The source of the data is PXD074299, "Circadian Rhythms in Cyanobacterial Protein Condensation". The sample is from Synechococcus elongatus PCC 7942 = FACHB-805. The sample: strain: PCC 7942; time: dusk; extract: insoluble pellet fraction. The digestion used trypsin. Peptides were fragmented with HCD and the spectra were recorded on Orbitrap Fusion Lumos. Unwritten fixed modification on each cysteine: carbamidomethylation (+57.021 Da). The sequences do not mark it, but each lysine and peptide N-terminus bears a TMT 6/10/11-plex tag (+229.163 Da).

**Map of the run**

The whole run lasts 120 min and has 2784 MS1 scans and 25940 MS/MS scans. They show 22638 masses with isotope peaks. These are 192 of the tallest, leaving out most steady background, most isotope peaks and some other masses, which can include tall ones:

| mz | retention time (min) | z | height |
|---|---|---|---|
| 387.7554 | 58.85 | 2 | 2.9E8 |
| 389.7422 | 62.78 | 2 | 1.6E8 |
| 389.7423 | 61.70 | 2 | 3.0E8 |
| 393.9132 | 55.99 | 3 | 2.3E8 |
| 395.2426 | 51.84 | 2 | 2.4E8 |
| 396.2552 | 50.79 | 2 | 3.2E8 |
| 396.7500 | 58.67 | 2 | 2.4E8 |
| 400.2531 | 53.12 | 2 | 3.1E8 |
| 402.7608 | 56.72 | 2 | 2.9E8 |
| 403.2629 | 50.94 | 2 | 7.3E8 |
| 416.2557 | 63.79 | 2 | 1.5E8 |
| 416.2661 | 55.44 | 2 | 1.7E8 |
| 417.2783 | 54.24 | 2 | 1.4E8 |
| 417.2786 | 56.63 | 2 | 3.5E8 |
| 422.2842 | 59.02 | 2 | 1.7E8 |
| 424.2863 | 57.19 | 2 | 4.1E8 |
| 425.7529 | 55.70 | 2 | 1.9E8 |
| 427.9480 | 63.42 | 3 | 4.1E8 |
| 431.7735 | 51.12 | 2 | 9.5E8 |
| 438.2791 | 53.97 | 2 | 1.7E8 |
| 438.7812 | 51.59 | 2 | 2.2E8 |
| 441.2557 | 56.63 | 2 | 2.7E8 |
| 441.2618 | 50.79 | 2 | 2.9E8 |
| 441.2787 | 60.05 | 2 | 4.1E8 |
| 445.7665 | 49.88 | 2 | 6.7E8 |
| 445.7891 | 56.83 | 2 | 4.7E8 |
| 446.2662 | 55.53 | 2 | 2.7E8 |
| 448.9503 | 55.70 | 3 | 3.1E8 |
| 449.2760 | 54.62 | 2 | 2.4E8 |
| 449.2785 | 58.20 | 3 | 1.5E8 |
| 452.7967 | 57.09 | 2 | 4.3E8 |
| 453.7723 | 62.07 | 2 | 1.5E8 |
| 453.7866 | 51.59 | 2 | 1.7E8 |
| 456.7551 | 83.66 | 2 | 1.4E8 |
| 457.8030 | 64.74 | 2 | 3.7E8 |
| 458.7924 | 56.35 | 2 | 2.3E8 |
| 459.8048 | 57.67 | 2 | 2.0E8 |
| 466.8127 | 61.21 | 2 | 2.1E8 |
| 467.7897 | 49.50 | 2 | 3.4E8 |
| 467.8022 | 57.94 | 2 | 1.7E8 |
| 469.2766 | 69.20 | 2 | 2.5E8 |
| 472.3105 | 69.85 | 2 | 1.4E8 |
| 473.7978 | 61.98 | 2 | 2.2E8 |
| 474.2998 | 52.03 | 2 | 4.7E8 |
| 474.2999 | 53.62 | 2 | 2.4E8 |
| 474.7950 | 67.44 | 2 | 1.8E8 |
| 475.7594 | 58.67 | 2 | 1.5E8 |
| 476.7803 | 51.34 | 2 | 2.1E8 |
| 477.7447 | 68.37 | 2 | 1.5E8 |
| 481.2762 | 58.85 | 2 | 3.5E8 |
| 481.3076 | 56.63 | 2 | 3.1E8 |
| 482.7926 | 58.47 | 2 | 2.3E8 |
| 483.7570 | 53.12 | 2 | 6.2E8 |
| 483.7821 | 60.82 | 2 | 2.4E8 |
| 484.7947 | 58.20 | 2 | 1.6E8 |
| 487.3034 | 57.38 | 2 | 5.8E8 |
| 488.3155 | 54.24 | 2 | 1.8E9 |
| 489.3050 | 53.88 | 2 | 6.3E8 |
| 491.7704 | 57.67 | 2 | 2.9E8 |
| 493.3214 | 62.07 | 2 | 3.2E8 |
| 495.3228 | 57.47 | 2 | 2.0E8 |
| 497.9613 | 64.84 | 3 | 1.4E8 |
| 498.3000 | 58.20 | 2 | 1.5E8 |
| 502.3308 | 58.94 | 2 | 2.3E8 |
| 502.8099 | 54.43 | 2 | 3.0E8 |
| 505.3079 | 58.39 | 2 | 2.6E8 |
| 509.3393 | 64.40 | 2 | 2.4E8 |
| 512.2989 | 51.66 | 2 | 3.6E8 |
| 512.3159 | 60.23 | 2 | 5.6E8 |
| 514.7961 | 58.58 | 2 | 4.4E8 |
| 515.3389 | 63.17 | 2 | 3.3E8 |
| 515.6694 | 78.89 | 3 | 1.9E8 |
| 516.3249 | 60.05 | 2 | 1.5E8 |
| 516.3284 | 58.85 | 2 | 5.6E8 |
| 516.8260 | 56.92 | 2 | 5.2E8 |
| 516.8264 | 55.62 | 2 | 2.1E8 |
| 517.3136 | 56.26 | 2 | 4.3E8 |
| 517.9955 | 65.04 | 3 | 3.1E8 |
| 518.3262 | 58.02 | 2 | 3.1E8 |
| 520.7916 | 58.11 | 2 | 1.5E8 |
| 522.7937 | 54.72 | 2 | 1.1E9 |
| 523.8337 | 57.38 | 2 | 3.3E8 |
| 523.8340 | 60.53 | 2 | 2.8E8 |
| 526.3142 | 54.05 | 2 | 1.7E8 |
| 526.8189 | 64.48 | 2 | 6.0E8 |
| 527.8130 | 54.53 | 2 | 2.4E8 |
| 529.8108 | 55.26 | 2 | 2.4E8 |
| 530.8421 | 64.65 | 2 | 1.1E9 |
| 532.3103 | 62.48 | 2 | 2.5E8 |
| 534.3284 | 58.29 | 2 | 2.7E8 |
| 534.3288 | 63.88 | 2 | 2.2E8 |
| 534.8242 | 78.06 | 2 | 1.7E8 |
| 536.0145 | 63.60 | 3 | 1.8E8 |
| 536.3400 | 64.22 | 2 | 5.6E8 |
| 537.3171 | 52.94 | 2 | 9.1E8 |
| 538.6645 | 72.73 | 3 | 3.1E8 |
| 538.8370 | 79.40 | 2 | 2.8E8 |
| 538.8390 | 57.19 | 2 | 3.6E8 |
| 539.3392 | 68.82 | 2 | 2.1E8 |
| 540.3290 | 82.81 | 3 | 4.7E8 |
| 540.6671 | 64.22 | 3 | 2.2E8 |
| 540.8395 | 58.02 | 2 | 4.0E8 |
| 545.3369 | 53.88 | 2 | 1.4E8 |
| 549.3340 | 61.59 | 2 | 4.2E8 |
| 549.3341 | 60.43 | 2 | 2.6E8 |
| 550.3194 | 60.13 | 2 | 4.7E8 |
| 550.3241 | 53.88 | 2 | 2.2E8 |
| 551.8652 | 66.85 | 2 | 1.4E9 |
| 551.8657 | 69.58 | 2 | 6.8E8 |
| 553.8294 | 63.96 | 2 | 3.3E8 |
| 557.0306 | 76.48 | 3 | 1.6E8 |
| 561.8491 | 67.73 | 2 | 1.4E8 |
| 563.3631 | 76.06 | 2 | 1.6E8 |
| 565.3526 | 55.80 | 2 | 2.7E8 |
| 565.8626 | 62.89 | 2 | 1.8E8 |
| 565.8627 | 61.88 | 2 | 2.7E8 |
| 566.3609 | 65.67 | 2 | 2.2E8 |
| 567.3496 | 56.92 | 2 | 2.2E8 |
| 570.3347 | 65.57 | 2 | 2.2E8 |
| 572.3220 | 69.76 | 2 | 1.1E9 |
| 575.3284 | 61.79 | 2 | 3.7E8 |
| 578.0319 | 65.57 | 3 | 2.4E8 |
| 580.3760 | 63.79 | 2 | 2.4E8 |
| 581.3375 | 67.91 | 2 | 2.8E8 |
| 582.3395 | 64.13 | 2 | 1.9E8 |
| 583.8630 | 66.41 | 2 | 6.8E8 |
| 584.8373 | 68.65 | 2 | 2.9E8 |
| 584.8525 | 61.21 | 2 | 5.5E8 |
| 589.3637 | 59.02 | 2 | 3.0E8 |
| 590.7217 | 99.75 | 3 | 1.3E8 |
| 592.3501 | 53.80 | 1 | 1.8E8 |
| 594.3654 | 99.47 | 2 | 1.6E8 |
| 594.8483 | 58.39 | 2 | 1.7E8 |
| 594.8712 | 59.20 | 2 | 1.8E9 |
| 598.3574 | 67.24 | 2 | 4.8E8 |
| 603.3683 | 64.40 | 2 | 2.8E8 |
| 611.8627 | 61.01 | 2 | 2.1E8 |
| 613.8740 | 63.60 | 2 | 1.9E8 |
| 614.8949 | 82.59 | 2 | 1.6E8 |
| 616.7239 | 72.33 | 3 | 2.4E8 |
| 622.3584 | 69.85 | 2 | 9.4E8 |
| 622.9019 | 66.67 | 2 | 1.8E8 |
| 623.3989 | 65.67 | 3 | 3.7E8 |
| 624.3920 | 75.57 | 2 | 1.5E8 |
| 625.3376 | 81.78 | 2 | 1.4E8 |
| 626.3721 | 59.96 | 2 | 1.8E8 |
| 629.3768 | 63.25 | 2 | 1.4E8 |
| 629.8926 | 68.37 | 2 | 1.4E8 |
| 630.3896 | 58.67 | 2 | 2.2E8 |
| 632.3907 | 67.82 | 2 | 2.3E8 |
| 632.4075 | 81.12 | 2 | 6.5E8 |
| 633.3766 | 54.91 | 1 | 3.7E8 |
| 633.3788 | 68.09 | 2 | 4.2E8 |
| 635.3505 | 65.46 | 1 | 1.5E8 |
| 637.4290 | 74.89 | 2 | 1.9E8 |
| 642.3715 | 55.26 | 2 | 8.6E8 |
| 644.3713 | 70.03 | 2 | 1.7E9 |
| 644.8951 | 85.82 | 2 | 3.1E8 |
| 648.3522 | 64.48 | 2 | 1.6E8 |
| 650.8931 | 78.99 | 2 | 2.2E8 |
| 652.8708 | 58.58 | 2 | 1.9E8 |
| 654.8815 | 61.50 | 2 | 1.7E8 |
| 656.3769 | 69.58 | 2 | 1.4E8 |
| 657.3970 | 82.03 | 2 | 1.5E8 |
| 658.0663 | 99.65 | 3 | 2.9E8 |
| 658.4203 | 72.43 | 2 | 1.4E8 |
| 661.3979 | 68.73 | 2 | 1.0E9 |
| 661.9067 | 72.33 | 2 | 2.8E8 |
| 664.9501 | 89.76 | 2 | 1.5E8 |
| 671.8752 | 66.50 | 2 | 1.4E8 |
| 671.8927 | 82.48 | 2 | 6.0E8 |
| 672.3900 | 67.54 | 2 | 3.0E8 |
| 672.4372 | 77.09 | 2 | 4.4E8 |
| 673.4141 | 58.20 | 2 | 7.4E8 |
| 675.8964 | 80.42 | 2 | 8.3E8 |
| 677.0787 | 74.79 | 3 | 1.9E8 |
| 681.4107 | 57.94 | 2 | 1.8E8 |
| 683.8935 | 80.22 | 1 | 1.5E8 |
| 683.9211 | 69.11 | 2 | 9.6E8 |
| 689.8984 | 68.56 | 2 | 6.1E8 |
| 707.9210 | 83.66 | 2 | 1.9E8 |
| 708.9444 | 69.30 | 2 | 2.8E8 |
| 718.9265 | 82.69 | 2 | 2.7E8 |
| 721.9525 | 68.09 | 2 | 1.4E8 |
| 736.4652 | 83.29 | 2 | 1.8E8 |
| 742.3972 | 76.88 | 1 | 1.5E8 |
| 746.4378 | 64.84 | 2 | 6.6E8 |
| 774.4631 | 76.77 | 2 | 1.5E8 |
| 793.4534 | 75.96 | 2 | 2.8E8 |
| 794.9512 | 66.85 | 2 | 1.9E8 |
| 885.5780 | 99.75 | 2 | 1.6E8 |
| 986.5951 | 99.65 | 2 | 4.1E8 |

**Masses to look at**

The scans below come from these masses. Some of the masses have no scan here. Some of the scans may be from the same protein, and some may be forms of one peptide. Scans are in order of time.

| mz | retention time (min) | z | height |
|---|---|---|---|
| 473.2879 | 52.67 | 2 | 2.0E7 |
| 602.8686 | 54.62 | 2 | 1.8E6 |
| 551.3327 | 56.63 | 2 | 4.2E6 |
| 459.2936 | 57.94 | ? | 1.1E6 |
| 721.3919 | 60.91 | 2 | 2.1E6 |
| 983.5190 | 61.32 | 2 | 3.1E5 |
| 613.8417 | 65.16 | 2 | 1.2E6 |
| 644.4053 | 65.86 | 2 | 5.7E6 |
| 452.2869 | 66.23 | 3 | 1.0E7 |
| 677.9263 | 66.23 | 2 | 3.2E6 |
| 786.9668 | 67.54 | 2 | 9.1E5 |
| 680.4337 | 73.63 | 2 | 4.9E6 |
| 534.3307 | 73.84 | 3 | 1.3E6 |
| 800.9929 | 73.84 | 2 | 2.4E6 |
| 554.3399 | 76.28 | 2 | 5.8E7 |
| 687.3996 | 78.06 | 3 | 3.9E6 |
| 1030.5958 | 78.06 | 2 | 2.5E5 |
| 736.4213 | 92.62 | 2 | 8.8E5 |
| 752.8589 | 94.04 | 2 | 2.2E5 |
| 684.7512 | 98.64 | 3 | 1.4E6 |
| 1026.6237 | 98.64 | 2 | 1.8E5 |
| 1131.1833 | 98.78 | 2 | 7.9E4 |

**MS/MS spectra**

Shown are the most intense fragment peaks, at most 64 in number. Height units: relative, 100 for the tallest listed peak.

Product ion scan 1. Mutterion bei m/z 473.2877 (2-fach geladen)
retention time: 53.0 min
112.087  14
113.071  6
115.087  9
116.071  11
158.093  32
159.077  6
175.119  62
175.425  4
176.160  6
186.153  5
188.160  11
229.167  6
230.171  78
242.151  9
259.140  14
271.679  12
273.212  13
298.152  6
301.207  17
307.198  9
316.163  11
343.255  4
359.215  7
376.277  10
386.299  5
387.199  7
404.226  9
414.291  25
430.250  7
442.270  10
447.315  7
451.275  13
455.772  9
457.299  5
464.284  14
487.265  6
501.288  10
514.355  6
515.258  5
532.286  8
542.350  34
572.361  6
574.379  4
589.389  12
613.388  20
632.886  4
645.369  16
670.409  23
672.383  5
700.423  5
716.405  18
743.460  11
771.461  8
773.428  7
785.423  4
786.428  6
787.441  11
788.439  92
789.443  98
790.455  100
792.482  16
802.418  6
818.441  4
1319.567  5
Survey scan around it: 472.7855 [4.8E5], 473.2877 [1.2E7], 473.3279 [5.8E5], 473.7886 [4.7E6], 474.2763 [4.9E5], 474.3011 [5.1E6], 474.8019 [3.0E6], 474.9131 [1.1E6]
Candidate peptides:
1. ALQAGTR [0.99]
Peak labels: 175.119 y(1) | 404.226 y(4) | 532.286 y(5) | 645.369 y(6) | 301.207 b(1) | 414.291 b(2) | 542.350 b(3) | 613.388 b(4) | 670.409 b(5) | 771.461 b(6) | 158.093 y(1)-NH3 | 259.140 y(2)-NH3 | 316.163 y(3)-NH3 | 387.199 y(4)-NH3 | 515.258 y(5)-NH3 | 273.212 a(1) | 386.299 a(2) | 514.355 a(3) | 743.460 a(6) | 464.284 precursor-H2O++ | 112.087 imm(R-NH3) | 230.171 whole tag

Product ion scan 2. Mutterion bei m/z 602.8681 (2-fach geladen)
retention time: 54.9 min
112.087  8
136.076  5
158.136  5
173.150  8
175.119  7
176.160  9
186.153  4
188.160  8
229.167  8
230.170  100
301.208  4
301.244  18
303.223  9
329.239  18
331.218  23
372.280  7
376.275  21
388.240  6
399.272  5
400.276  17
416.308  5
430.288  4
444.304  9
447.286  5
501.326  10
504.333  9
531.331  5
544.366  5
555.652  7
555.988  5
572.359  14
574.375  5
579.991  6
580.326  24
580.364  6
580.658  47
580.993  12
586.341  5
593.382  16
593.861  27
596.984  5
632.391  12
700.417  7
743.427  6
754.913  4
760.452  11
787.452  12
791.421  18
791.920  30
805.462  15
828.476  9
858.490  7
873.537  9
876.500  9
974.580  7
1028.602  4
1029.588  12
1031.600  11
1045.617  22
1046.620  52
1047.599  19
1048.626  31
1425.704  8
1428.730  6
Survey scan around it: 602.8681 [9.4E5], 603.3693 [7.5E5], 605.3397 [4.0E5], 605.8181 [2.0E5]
Candidate peptides: none found

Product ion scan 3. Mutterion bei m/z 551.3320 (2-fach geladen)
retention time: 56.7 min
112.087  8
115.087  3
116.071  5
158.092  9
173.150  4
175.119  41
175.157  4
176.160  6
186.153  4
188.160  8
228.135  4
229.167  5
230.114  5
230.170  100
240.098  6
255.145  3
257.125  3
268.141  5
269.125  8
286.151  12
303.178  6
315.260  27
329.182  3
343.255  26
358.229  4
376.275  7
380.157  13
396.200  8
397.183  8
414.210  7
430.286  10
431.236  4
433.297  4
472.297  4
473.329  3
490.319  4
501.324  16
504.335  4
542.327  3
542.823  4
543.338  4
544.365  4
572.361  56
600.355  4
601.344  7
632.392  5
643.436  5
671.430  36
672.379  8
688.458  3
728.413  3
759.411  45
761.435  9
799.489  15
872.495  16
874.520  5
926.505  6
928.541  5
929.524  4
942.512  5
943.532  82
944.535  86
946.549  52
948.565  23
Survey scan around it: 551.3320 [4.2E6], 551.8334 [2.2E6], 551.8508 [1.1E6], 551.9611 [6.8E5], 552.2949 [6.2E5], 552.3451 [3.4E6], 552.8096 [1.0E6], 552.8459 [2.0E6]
Candidate peptides:
1. ISAAVQQR [0.99]
Peak labels: 175.119 y(1) | 303.178 y(2) | 431.236 y(3) | 601.344 y(5) | 672.379 y(6) | 759.411 y(7) | 343.255 b(1) | 430.286 b(2) | 501.324 b(3) | 572.361 b(4) | 671.430 b(5) | 799.489 b(6) | 158.092 y(1)-NH3 | 286.151 y(2)-NH3 | 414.210 y(3)-NH3 | 315.260 a(1) | 473.329 a(3) | 544.365 a(4) | 643.436 a(5) | 542.327 precursor-H2O++ | 542.823 precursor-NH3++ | 230.114 int. SAA | 329.182 int. SAAV | 112.087 imm(R-NH3) | 230.170 whole tag

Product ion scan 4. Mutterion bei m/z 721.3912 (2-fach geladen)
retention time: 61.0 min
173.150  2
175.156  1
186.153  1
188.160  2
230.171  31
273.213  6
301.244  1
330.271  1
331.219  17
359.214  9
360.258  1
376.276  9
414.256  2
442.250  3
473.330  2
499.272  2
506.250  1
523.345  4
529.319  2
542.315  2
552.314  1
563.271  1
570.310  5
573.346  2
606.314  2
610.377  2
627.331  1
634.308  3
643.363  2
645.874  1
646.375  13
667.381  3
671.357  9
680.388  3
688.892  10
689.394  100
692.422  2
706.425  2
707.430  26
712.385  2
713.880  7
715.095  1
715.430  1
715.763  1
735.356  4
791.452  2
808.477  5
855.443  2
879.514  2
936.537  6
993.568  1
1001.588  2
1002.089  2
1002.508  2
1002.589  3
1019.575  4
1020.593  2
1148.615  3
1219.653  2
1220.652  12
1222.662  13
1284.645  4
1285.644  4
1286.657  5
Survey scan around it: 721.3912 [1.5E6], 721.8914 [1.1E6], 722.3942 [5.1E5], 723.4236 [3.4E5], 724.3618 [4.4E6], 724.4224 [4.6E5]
Candidate peptides:
1. EM(ox)GATPSFK [0.99]
Peak labels: 376.276 y(1) | 523.345 y(2) | 610.377 y(3) | 707.430 y(4) | 808.477 y(5) | 879.514 y(6) | 936.537 y(7) | 359.214 b(1) | 506.250 b(2) | 563.271 b(3) | 634.308 b(4) | 735.356 b(5) | 791.452 y(5)-NH3 | 1019.575 y(8)-CH4SO | 442.250 b(2)-CH4SO | 499.272 b(3)-CH4SO | 570.310 b(4)-CH4SO | 671.357 b(5)-CH4SO | 855.443 b(7)-CH4SO | 1002.508 b(8)-CH4SO | 331.219 a(1) | 606.314 a(4) | 689.394 precursor-CH4SO++ | 712.385 precursor-H2O++ | 230.171 whole tag | 1020.593 y(8)-CH4SO isotope

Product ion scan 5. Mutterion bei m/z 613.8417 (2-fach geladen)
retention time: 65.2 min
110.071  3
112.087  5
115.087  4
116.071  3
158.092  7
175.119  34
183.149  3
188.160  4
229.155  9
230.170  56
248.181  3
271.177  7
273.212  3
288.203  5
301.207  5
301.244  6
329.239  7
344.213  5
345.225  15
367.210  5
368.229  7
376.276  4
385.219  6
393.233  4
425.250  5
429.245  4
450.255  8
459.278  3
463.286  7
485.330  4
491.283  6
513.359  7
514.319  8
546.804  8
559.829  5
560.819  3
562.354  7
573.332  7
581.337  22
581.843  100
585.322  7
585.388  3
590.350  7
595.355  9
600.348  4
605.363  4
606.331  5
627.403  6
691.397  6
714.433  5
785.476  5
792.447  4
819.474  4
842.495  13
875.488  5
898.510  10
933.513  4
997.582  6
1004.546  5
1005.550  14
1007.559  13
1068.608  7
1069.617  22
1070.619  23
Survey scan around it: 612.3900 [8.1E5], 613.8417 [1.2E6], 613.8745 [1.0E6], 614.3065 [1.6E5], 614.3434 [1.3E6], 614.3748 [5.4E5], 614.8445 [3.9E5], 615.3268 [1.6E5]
Candidate peptides:
1. NFVTTM(ox)LR [0.95]
Peak labels: 175.119 y(1) | 288.203 y(2) | 344.213 b(1) | 491.283 b(2) | 590.350 b(3) | 691.397 b(4) | 792.447 b(5) | 158.092 y(1)-NH3 | 271.177 y(2)-NH3 | 573.332 y(5)-CH4SO | 819.474 y(7)-CH4SO | 875.488 b(6)-CH4SO | 463.286 a(2) | 562.354 a(3) | 581.843 precursor-CH4SO++ | 112.087 imm(R-NH3) | 230.170 whole tag
Apparently also in the isolation window: VNAISAGPIR (2+), giving 514.319 b(3) | 600.348 y(6) | 627.403 b(4) | 714.433 b(5) | 785.476 b(6) | 842.495 b(7) | 898.510 y(9)

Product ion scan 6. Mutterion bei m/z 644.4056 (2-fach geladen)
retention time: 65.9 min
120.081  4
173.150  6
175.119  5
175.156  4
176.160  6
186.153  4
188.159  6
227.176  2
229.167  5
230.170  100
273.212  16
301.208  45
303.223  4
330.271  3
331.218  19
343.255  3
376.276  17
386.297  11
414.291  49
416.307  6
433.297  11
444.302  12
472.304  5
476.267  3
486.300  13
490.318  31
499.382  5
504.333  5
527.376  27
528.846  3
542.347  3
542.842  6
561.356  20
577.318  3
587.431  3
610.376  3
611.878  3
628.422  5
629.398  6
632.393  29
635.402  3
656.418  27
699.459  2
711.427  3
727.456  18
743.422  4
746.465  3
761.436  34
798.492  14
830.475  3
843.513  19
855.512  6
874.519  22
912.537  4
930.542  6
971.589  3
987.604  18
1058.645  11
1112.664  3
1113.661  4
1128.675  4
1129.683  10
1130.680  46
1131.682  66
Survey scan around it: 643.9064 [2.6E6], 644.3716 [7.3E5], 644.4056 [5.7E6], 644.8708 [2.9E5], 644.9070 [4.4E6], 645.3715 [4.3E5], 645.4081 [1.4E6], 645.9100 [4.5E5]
Candidate peptides:
1. ALIEAAGGK [0.99]
Peak labels: 376.276 y(1) | 433.297 y(2) | 490.318 y(3) | 561.356 y(4) | 632.393 y(5) | 761.436 y(6) | 874.519 y(7) | 987.604 y(8) | 301.208 b(1) | 414.291 b(2) | 527.376 b(3) | 656.418 b(4) | 727.456 b(5) | 798.492 b(6) | 855.512 b(7) | 912.537 b(8) | 472.304 y(3)-H2O | 743.422 y(6)-H2O | 273.212 a(1) | 386.297 a(2) | 499.382 a(3) | 628.422 a(4) | 699.459 a(5) | 635.402 precursor-H2O++ | 227.176 int. LI | 230.170 whole tag

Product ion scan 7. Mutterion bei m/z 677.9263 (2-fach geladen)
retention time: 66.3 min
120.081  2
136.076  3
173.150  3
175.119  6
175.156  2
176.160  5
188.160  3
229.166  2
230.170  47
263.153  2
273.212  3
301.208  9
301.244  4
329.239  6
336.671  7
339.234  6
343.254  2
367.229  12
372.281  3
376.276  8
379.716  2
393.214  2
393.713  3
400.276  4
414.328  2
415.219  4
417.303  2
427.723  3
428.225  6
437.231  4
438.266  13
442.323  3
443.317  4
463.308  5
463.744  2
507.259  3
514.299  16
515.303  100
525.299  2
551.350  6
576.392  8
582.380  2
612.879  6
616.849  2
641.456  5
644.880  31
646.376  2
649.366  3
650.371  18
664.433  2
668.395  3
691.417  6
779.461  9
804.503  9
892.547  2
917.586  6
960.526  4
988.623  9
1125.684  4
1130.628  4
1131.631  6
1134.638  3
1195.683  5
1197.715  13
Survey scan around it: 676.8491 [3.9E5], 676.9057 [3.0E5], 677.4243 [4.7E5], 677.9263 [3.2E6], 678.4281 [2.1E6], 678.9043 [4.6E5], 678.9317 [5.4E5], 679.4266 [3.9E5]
Candidate peptides:
1. HAILDLSK [0.99]
Peak labels: 376.276 y(1) | 463.308 y(2) | 576.392 y(3) | 691.417 y(4) | 804.503 y(5) | 917.586 y(6) | 988.623 y(7) | 367.229 b(1) | 438.266 b(2) | 551.350 b(3) | 664.433 b(4) | 779.461 b(5) | 892.547 b(6) | 339.234 a(1) | 230.170 whole tag

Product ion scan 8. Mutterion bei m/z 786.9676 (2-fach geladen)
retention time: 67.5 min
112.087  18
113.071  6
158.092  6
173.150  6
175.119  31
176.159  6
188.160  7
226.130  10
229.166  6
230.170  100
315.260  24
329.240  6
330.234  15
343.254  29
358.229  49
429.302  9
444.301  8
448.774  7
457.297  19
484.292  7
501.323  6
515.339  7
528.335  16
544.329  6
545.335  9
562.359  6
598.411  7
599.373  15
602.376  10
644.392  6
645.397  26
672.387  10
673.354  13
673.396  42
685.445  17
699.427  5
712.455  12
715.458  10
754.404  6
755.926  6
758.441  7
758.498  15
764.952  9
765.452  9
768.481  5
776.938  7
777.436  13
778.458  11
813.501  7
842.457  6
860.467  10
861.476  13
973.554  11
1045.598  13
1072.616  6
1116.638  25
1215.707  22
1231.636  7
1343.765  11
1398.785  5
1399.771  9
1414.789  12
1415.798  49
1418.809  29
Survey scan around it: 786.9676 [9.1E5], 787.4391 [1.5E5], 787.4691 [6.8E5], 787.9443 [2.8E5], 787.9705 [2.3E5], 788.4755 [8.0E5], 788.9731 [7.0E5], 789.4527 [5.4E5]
Candidate peptides:
1. QVAALTTAQTALR [0.99]
Peak labels: 175.119 y(1) | 861.476 y(8) | 1045.598 y(10) | 1116.638 y(11) | 1215.707 y(12) | 358.229 b(1) | 457.297 b(2) | 528.335 b(3) | 599.373 b(4) | 712.455 b(5) | 813.501 b(6) | 158.092 y(1)-NH3 | 330.234 a(1) | 429.302 a(2) | 778.458 precursor-NH3++ | 112.087 imm(R-NH3) | 230.170 whole tag

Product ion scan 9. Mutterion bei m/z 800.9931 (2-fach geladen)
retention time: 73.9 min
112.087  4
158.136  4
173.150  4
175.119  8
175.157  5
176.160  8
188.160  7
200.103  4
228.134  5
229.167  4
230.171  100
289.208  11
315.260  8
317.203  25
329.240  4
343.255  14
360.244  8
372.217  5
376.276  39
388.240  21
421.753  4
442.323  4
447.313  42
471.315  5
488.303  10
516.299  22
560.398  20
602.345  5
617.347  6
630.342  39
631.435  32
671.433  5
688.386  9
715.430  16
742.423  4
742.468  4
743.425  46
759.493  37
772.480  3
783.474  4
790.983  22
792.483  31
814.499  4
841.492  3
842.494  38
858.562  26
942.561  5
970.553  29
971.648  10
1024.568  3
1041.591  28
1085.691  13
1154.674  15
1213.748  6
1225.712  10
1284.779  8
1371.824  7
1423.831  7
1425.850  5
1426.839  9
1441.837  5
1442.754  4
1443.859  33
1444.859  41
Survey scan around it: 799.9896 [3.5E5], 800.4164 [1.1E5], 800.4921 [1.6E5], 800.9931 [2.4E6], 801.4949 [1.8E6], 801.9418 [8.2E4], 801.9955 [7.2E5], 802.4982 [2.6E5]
Candidate peptides:
1. SAQNLVQAIAK [0.99]
Peak labels: 376.276 y(1) | 447.313 y(2) | 560.398 y(3) | 631.435 y(4) | 759.493 y(5) | 858.562 y(6) | 971.648 y(7) | 1085.691 y(8) | 1213.748 y(9) | 1284.779 y(10) | 317.203 b(1) | 388.240 b(2) | 516.299 b(3) | 630.342 b(4) | 743.425 b(5) | 842.494 b(6) | 970.553 b(7) | 1041.591 b(8) | 1154.674 b(9) | 1225.712 b(10) | 742.468 y(5)-NH3 | 1024.568 b(8)-NH3 | 289.208 a(1) | 360.244 a(2) | 488.303 a(3) | 602.345 a(4) | 715.430 a(5) | 814.499 a(6) | 942.561 a(7) | 792.483 precursor-NH3++ | 200.103 int. AQ | 228.134 int. NL | 230.171 whole tag

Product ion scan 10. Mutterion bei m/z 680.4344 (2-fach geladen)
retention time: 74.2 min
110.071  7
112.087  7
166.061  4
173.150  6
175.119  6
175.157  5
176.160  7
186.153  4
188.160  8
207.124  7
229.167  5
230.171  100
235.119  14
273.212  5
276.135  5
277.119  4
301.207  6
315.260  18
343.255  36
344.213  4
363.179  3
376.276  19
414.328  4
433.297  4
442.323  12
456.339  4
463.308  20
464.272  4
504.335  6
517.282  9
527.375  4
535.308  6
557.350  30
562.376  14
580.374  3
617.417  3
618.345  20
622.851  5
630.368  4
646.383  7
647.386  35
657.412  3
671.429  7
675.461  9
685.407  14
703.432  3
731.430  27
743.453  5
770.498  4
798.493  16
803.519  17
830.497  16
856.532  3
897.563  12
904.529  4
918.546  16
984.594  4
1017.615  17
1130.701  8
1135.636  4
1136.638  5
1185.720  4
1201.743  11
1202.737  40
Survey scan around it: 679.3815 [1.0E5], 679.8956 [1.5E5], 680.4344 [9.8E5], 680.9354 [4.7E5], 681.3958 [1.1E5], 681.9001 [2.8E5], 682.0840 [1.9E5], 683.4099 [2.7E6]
Candidate peptides:
1. LVDQLVSK [0.99]
Peak labels: 376.276 y(1) | 463.308 y(2) | 562.376 y(3) | 675.461 y(4) | 803.519 y(5) | 918.546 y(6) | 1017.615 y(7) | 343.255 b(1) | 442.323 b(2) | 557.350 b(3) | 685.407 b(4) | 798.493 b(5) | 897.563 b(6) | 984.594 b(7) | 315.260 a(1) | 414.328 a(2) | 657.412 a(4) | 770.498 a(5) | 671.429 precursor-H2O++ | 230.171 whole tag

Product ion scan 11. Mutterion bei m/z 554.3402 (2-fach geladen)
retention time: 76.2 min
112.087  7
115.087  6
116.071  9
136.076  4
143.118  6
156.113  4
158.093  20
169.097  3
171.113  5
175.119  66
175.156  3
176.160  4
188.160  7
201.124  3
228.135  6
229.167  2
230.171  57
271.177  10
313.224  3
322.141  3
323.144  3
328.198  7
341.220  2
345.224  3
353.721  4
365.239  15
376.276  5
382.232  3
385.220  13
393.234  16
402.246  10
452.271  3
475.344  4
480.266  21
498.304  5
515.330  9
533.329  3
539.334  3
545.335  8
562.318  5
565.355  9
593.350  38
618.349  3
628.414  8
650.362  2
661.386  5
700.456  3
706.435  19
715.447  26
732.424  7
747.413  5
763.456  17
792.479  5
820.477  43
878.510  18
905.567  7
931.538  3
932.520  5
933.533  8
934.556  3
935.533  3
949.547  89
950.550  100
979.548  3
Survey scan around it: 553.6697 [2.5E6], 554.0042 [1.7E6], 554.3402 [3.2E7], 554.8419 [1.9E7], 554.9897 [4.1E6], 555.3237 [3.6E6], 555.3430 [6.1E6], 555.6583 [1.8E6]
Candidate peptides:
1. YSLLGGLR [0.99]
Peak labels: 175.119 y(1) | 345.224 y(3) | 402.246 y(4) | 515.330 y(5) | 628.414 y(6) | 715.447 y(7) | 393.234 b(1) | 480.266 b(2) | 593.350 b(3) | 706.435 b(4) | 763.456 b(5) | 820.477 b(6) | 158.093 y(1)-NH3 | 271.177 y(2)-NH3 | 328.198 y(3)-NH3 | 385.220 y(4)-NH3 | 498.304 y(5)-NH3 | 365.239 a(1) | 452.271 a(2) | 565.355 a(3) | 792.479 a(6) | 545.335 precursor-H2O++ | 143.118 int. LG-CO | 171.113 int. LG | 201.124 int. SL | 228.135 int. LGG | 341.220 int. LLGG | 112.087 imm(R-NH3) | 136.076 imm(Y) | 230.171 whole tag

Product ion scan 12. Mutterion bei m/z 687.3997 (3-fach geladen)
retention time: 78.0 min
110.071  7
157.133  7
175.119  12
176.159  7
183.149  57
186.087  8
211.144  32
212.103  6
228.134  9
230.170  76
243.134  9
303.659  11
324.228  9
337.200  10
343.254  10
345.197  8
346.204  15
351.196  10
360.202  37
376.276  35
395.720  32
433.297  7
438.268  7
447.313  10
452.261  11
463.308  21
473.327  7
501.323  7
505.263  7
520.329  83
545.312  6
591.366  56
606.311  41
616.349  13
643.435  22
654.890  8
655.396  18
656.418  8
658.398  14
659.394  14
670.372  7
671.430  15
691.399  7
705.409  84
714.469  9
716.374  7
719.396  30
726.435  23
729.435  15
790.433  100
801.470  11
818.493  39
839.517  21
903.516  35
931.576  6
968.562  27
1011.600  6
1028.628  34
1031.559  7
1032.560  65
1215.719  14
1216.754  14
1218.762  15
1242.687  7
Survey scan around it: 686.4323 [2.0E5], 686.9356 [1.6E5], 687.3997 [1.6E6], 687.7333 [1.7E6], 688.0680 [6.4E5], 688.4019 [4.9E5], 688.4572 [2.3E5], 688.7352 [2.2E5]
Candidate peptides:
1. AGM(ox)TLAIEPILNAGSK [0.99]
Peak labels: 376.276 y(1) | 463.308 y(2) | 520.329 y(3) | 591.366 y(4) | 705.409 y(5) | 818.493 y(6) | 931.576 y(7) | 1028.628 y(8) | 505.263 b(3) | 606.311 b(4) | 719.396 b(5) | 790.433 b(6) | 903.516 b(7) | 1032.560 b(8) | 1242.687 b(10) | 801.470 y(6)-NH3 | 1011.600 y(8)-NH3 | 655.396 b(5)-CH4SO | 726.435 b(6)-CH4SO | 839.517 b(7)-CH4SO | 968.562 b(8)-CH4SO | 691.399 a(5) | 183.149 int. PI-CO | 186.087 int. NA | 211.144 int. PI | 228.134 int. LN | 243.134 int. IE | 324.228 int. PIL | 438.268 int. PILN | 230.170 whole tag

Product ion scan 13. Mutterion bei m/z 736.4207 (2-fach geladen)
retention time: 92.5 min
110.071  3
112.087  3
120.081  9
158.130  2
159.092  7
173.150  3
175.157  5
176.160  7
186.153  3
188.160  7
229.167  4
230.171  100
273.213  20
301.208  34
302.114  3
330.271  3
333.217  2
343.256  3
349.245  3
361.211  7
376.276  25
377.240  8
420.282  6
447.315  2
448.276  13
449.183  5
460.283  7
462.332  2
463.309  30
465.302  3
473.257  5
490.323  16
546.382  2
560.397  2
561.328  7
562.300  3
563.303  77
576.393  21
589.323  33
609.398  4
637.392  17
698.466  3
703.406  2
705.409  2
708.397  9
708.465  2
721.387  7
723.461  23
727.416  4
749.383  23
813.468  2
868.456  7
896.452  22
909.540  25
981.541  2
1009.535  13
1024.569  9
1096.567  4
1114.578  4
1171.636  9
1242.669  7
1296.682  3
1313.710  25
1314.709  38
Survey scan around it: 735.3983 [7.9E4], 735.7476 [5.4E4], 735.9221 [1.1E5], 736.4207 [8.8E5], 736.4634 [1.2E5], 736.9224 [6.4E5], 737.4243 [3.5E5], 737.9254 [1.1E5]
Candidate peptides:
1. AFDWFLSK [0.99]
Peak labels: 376.276 y(1) | 463.309 y(2) | 576.393 y(3) | 723.461 y(4) | 909.540 y(5) | 1024.569 y(6) | 1171.636 y(7) | 301.208 b(1) | 448.276 b(2) | 563.303 b(3) | 749.383 b(4) | 896.452 b(5) | 1009.535 b(6) | 1096.567 b(7) | 273.213 a(1) | 420.282 a(2) | 721.387 a(4) | 868.456 a(5) | 981.541 a(6) | 727.416 precursor-H2O++ | 302.114 int. DW | 449.183 int. FDW | 120.081 imm(F) | 159.092 imm(W) | 230.171 whole tag

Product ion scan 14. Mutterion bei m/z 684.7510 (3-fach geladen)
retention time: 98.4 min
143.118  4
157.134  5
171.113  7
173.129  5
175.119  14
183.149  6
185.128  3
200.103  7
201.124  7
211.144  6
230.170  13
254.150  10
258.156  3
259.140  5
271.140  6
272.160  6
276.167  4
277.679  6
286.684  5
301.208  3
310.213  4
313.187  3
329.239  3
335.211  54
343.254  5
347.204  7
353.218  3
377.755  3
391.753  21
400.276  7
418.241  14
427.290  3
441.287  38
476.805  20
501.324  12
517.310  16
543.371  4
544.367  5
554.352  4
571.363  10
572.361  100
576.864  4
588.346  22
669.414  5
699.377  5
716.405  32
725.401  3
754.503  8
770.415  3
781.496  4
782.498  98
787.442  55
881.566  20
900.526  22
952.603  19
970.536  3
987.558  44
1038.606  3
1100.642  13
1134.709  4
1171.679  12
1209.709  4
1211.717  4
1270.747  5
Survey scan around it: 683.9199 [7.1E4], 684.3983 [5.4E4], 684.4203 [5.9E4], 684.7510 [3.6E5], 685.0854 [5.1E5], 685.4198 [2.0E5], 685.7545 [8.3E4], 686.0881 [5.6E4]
Candidate peptides:
1. AVTAPIVALSLAQAVAATR [0.99]
Peak labels: 175.119 y(1) | 276.167 y(2) | 347.204 y(3) | 418.241 y(4) | 517.310 y(5) | 588.346 y(6) | 716.405 y(7) | 787.442 y(8) | 900.526 y(9) | 987.558 y(10) | 1100.642 y(11) | 1171.679 y(12) | 1270.747 y(13) | 301.208 b(1) | 400.276 b(2) | 501.324 b(3) | 572.361 b(4) | 669.414 b(5) | 782.498 b(6) | 881.566 b(7) | 952.603 b(8) | 258.156 y(2)-H2O | 259.140 y(2)-NH3 | 699.377 y(7)-NH3 | 770.415 y(8)-NH3 | 970.536 y(10)-NH3 | 554.352 b(4)-H2O | 1134.709 b(10)-H2O | 544.367 a(4) | 754.503 a(6) | 143.118 int. VA-CO | 157.134 int. AL-CO | 171.113 int. VA | 173.129 int. VT-CO | 183.149 int. PI-CO | 185.128 int. AL | 200.103 int. AQ | 201.124 int. VT | 211.144 int. PI | 254.150 int. VTA-H2O | 271.140 int. AQA | 272.160 int. VTA | 310.213 int. PIV | 313.187 int. LAQ | 230.170 whole tag

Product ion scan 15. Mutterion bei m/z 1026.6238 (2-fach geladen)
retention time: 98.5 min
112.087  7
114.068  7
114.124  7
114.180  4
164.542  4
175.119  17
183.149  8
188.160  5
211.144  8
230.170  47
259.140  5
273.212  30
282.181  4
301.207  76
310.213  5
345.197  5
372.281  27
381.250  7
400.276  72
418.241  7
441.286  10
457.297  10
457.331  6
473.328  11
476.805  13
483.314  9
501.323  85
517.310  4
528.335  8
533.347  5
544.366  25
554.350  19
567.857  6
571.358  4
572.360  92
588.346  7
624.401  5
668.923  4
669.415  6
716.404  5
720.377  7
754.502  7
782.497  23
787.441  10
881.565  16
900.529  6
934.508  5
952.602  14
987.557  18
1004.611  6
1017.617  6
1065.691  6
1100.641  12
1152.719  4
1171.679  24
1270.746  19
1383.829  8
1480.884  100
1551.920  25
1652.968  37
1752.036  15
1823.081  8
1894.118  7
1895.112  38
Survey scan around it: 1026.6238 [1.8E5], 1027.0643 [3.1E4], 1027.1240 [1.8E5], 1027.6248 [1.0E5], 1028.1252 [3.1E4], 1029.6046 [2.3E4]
The same neutral mass as scan 14, in a different charge state and at about the same time. Shared peaks include that scan's y(6), y(7), y(8), y(9), y(10), y(11), y(12) and y(13).
Candidate peptides:
1. AVTAPIVALSLAQAVAATR [0.99]
Peak labels: 175.119 y(1) | 418.241 y(4) | 517.310 y(5) | 588.346 y(6) | 716.404 y(7) | 787.441 y(8) | 900.529 y(9) | 987.557 y(10) | 1100.641 y(11) | 1171.679 y(12) | 1270.746 y(13) | 1383.829 y(14) | 1480.884 y(15) | 1551.920 y(16) | 1652.968 y(17) | 1752.036 y(18) | 301.207 b(1) | 400.276 b(2) | 501.323 b(3) | 572.360 b(4) | 669.415 b(5) | 782.497 b(6) | 881.565 b(7) | 952.602 b(8) | 1065.691 b(9) | 1152.719 b(10) | 259.140 y(2)-NH3 | 483.314 b(3)-H2O | 554.350 b(4)-H2O | 273.212 a(1) | 372.281 a(2) | 473.328 a(3) | 544.366 a(4) | 754.502 a(6) | 1017.617 precursor-H2O++ | 183.149 int. PI-CO | 211.144 int. PI | 282.181 int. API | 310.213 int. PIV | 381.250 int. APIV | 112.087 imm(R-NH3) | 230.170 whole tag

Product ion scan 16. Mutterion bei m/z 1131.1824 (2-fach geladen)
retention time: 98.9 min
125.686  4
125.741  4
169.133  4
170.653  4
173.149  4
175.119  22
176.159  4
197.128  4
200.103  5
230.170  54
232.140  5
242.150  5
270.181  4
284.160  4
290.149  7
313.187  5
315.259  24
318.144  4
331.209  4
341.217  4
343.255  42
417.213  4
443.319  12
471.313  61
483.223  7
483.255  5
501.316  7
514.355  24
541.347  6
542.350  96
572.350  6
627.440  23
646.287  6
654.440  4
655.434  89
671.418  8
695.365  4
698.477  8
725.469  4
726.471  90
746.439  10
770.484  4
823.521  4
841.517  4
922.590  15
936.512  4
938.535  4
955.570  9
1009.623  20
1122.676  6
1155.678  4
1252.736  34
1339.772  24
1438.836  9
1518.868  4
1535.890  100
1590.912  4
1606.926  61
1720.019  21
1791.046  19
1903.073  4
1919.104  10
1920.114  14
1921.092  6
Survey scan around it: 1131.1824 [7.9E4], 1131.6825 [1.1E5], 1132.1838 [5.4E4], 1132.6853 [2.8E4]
Candidate peptides:
1. LQAIAPVSPSINAVVAAVVGR [0.99]
Peak labels: 175.119 y(1) | 232.140 y(2) | 331.209 y(3) | 501.316 y(5) | 572.350 y(6) | 671.418 y(7) | 770.484 y(8) | 841.517 y(9) | 955.570 y(10) | 1155.678 y(12) | 1252.736 y(13) | 1339.772 y(14) | 1438.836 y(15) | 1535.890 y(16) | 1606.926 y(17) | 1720.019 y(18) | 1791.046 y(19) | 1919.104 y(20) | 343.255 b(1) | 471.313 b(2) | 542.350 b(3) | 655.434 b(4) | 726.471 b(5) | 823.521 b(6) | 922.590 b(7) | 1009.623 b(8) | 938.535 y(10)-NH3 | 1518.868 y(16)-NH3 | 315.259 a(1) | 443.319 a(2) | 514.355 a(3) | 627.440 a(4) | 698.477 a(5) | 1122.676 precursor-NH3++ | 169.133 int. PV-CO | 197.128 int. PV | 200.103 int. QA | 242.150 int. VAA | 270.181 int. AVV | 284.160 int. PVS | 313.187 int. QAI | 341.217 int. AVVA | 483.255 int. PSINA | 230.170 whole tag | 1920.114 y(20) isotope | 1921.092 y(20) 2nd isotope

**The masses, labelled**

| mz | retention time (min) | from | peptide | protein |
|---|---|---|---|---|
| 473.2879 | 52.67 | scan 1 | ALQAGTR | trpA |
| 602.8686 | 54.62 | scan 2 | unknown | - |
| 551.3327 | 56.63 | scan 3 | ISAAVQQR | ndhA |
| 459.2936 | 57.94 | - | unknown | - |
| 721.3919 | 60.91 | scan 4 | EM(ox)GATPSFK | map |
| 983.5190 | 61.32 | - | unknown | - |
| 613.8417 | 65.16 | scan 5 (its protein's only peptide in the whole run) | NFVTTM(ox)LR | dTDP-4-dehydrorhamnose reductase (Q31LE0) (rests on one peptide) |
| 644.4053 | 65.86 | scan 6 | ALIEAAGGK | ligA |
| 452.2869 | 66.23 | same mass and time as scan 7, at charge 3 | HAILDLSK | Anti-sigma factor antagonist (Q31LB8) |
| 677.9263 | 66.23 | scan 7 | HAILDLSK | Anti-sigma factor antagonist (Q31LB8) |
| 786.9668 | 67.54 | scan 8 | QVAALTTAQTALR | mnmE |
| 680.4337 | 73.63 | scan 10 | LVDQLVSK | ligA |
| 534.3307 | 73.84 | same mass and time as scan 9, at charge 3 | SAQNLVQAIAK | ligA |
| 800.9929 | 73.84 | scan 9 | SAQNLVQAIAK | ligA |
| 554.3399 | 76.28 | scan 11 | YSLLGGLR | ndhA |
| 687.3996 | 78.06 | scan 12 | AGM(ox)TLAIEPILNAGSK | map |
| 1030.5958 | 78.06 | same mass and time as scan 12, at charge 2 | AGM(ox)TLAIEPILNAGSK | map |
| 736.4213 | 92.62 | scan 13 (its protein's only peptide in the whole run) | AFDWFLSK | Glycosyltransferase RgtA/B/C/D-like domain-containing protein (Q31NY7) (rests on one peptide) |
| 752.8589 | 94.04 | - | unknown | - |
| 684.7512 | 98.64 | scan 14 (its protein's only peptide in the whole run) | AVTAPIVALSLAQAVAATR | Ribosomal RNA small subunit methyltransferase E (Q31Q31) (rests on one peptide) |
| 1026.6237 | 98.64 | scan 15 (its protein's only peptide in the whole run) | AVTAPIVALSLAQAVAATR | Ribosomal RNA small subunit methyltransferase E (Q31Q31) (rests on one peptide) |
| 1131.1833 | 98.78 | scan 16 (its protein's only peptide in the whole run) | LQAIAPVSPSINAVVAAVVGR | Curli production assembly/transport component CsgG (Q31MJ4) (rests on one peptide) |

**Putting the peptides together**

- Scans 3 and 11: 2 peptides of NAD(P)H-quinone oxidoreductase subunit 1 (ndhA, Q31NJ6). These scans cover residues 55-62 and 157-164 of its 372 residues.
- Scans 4 and 12: 2 peptides of Methionine aminopeptidase (map, Q31KE3). These scans cover residues 74-82 and 220-235 of its 277 residues.
- Scans 6, 9 and 10: 3 peptides of DNA ligase (ligA, Q31RL0). These scans cover residues 466-473, 500-510 and 624-632 of its 679 residues.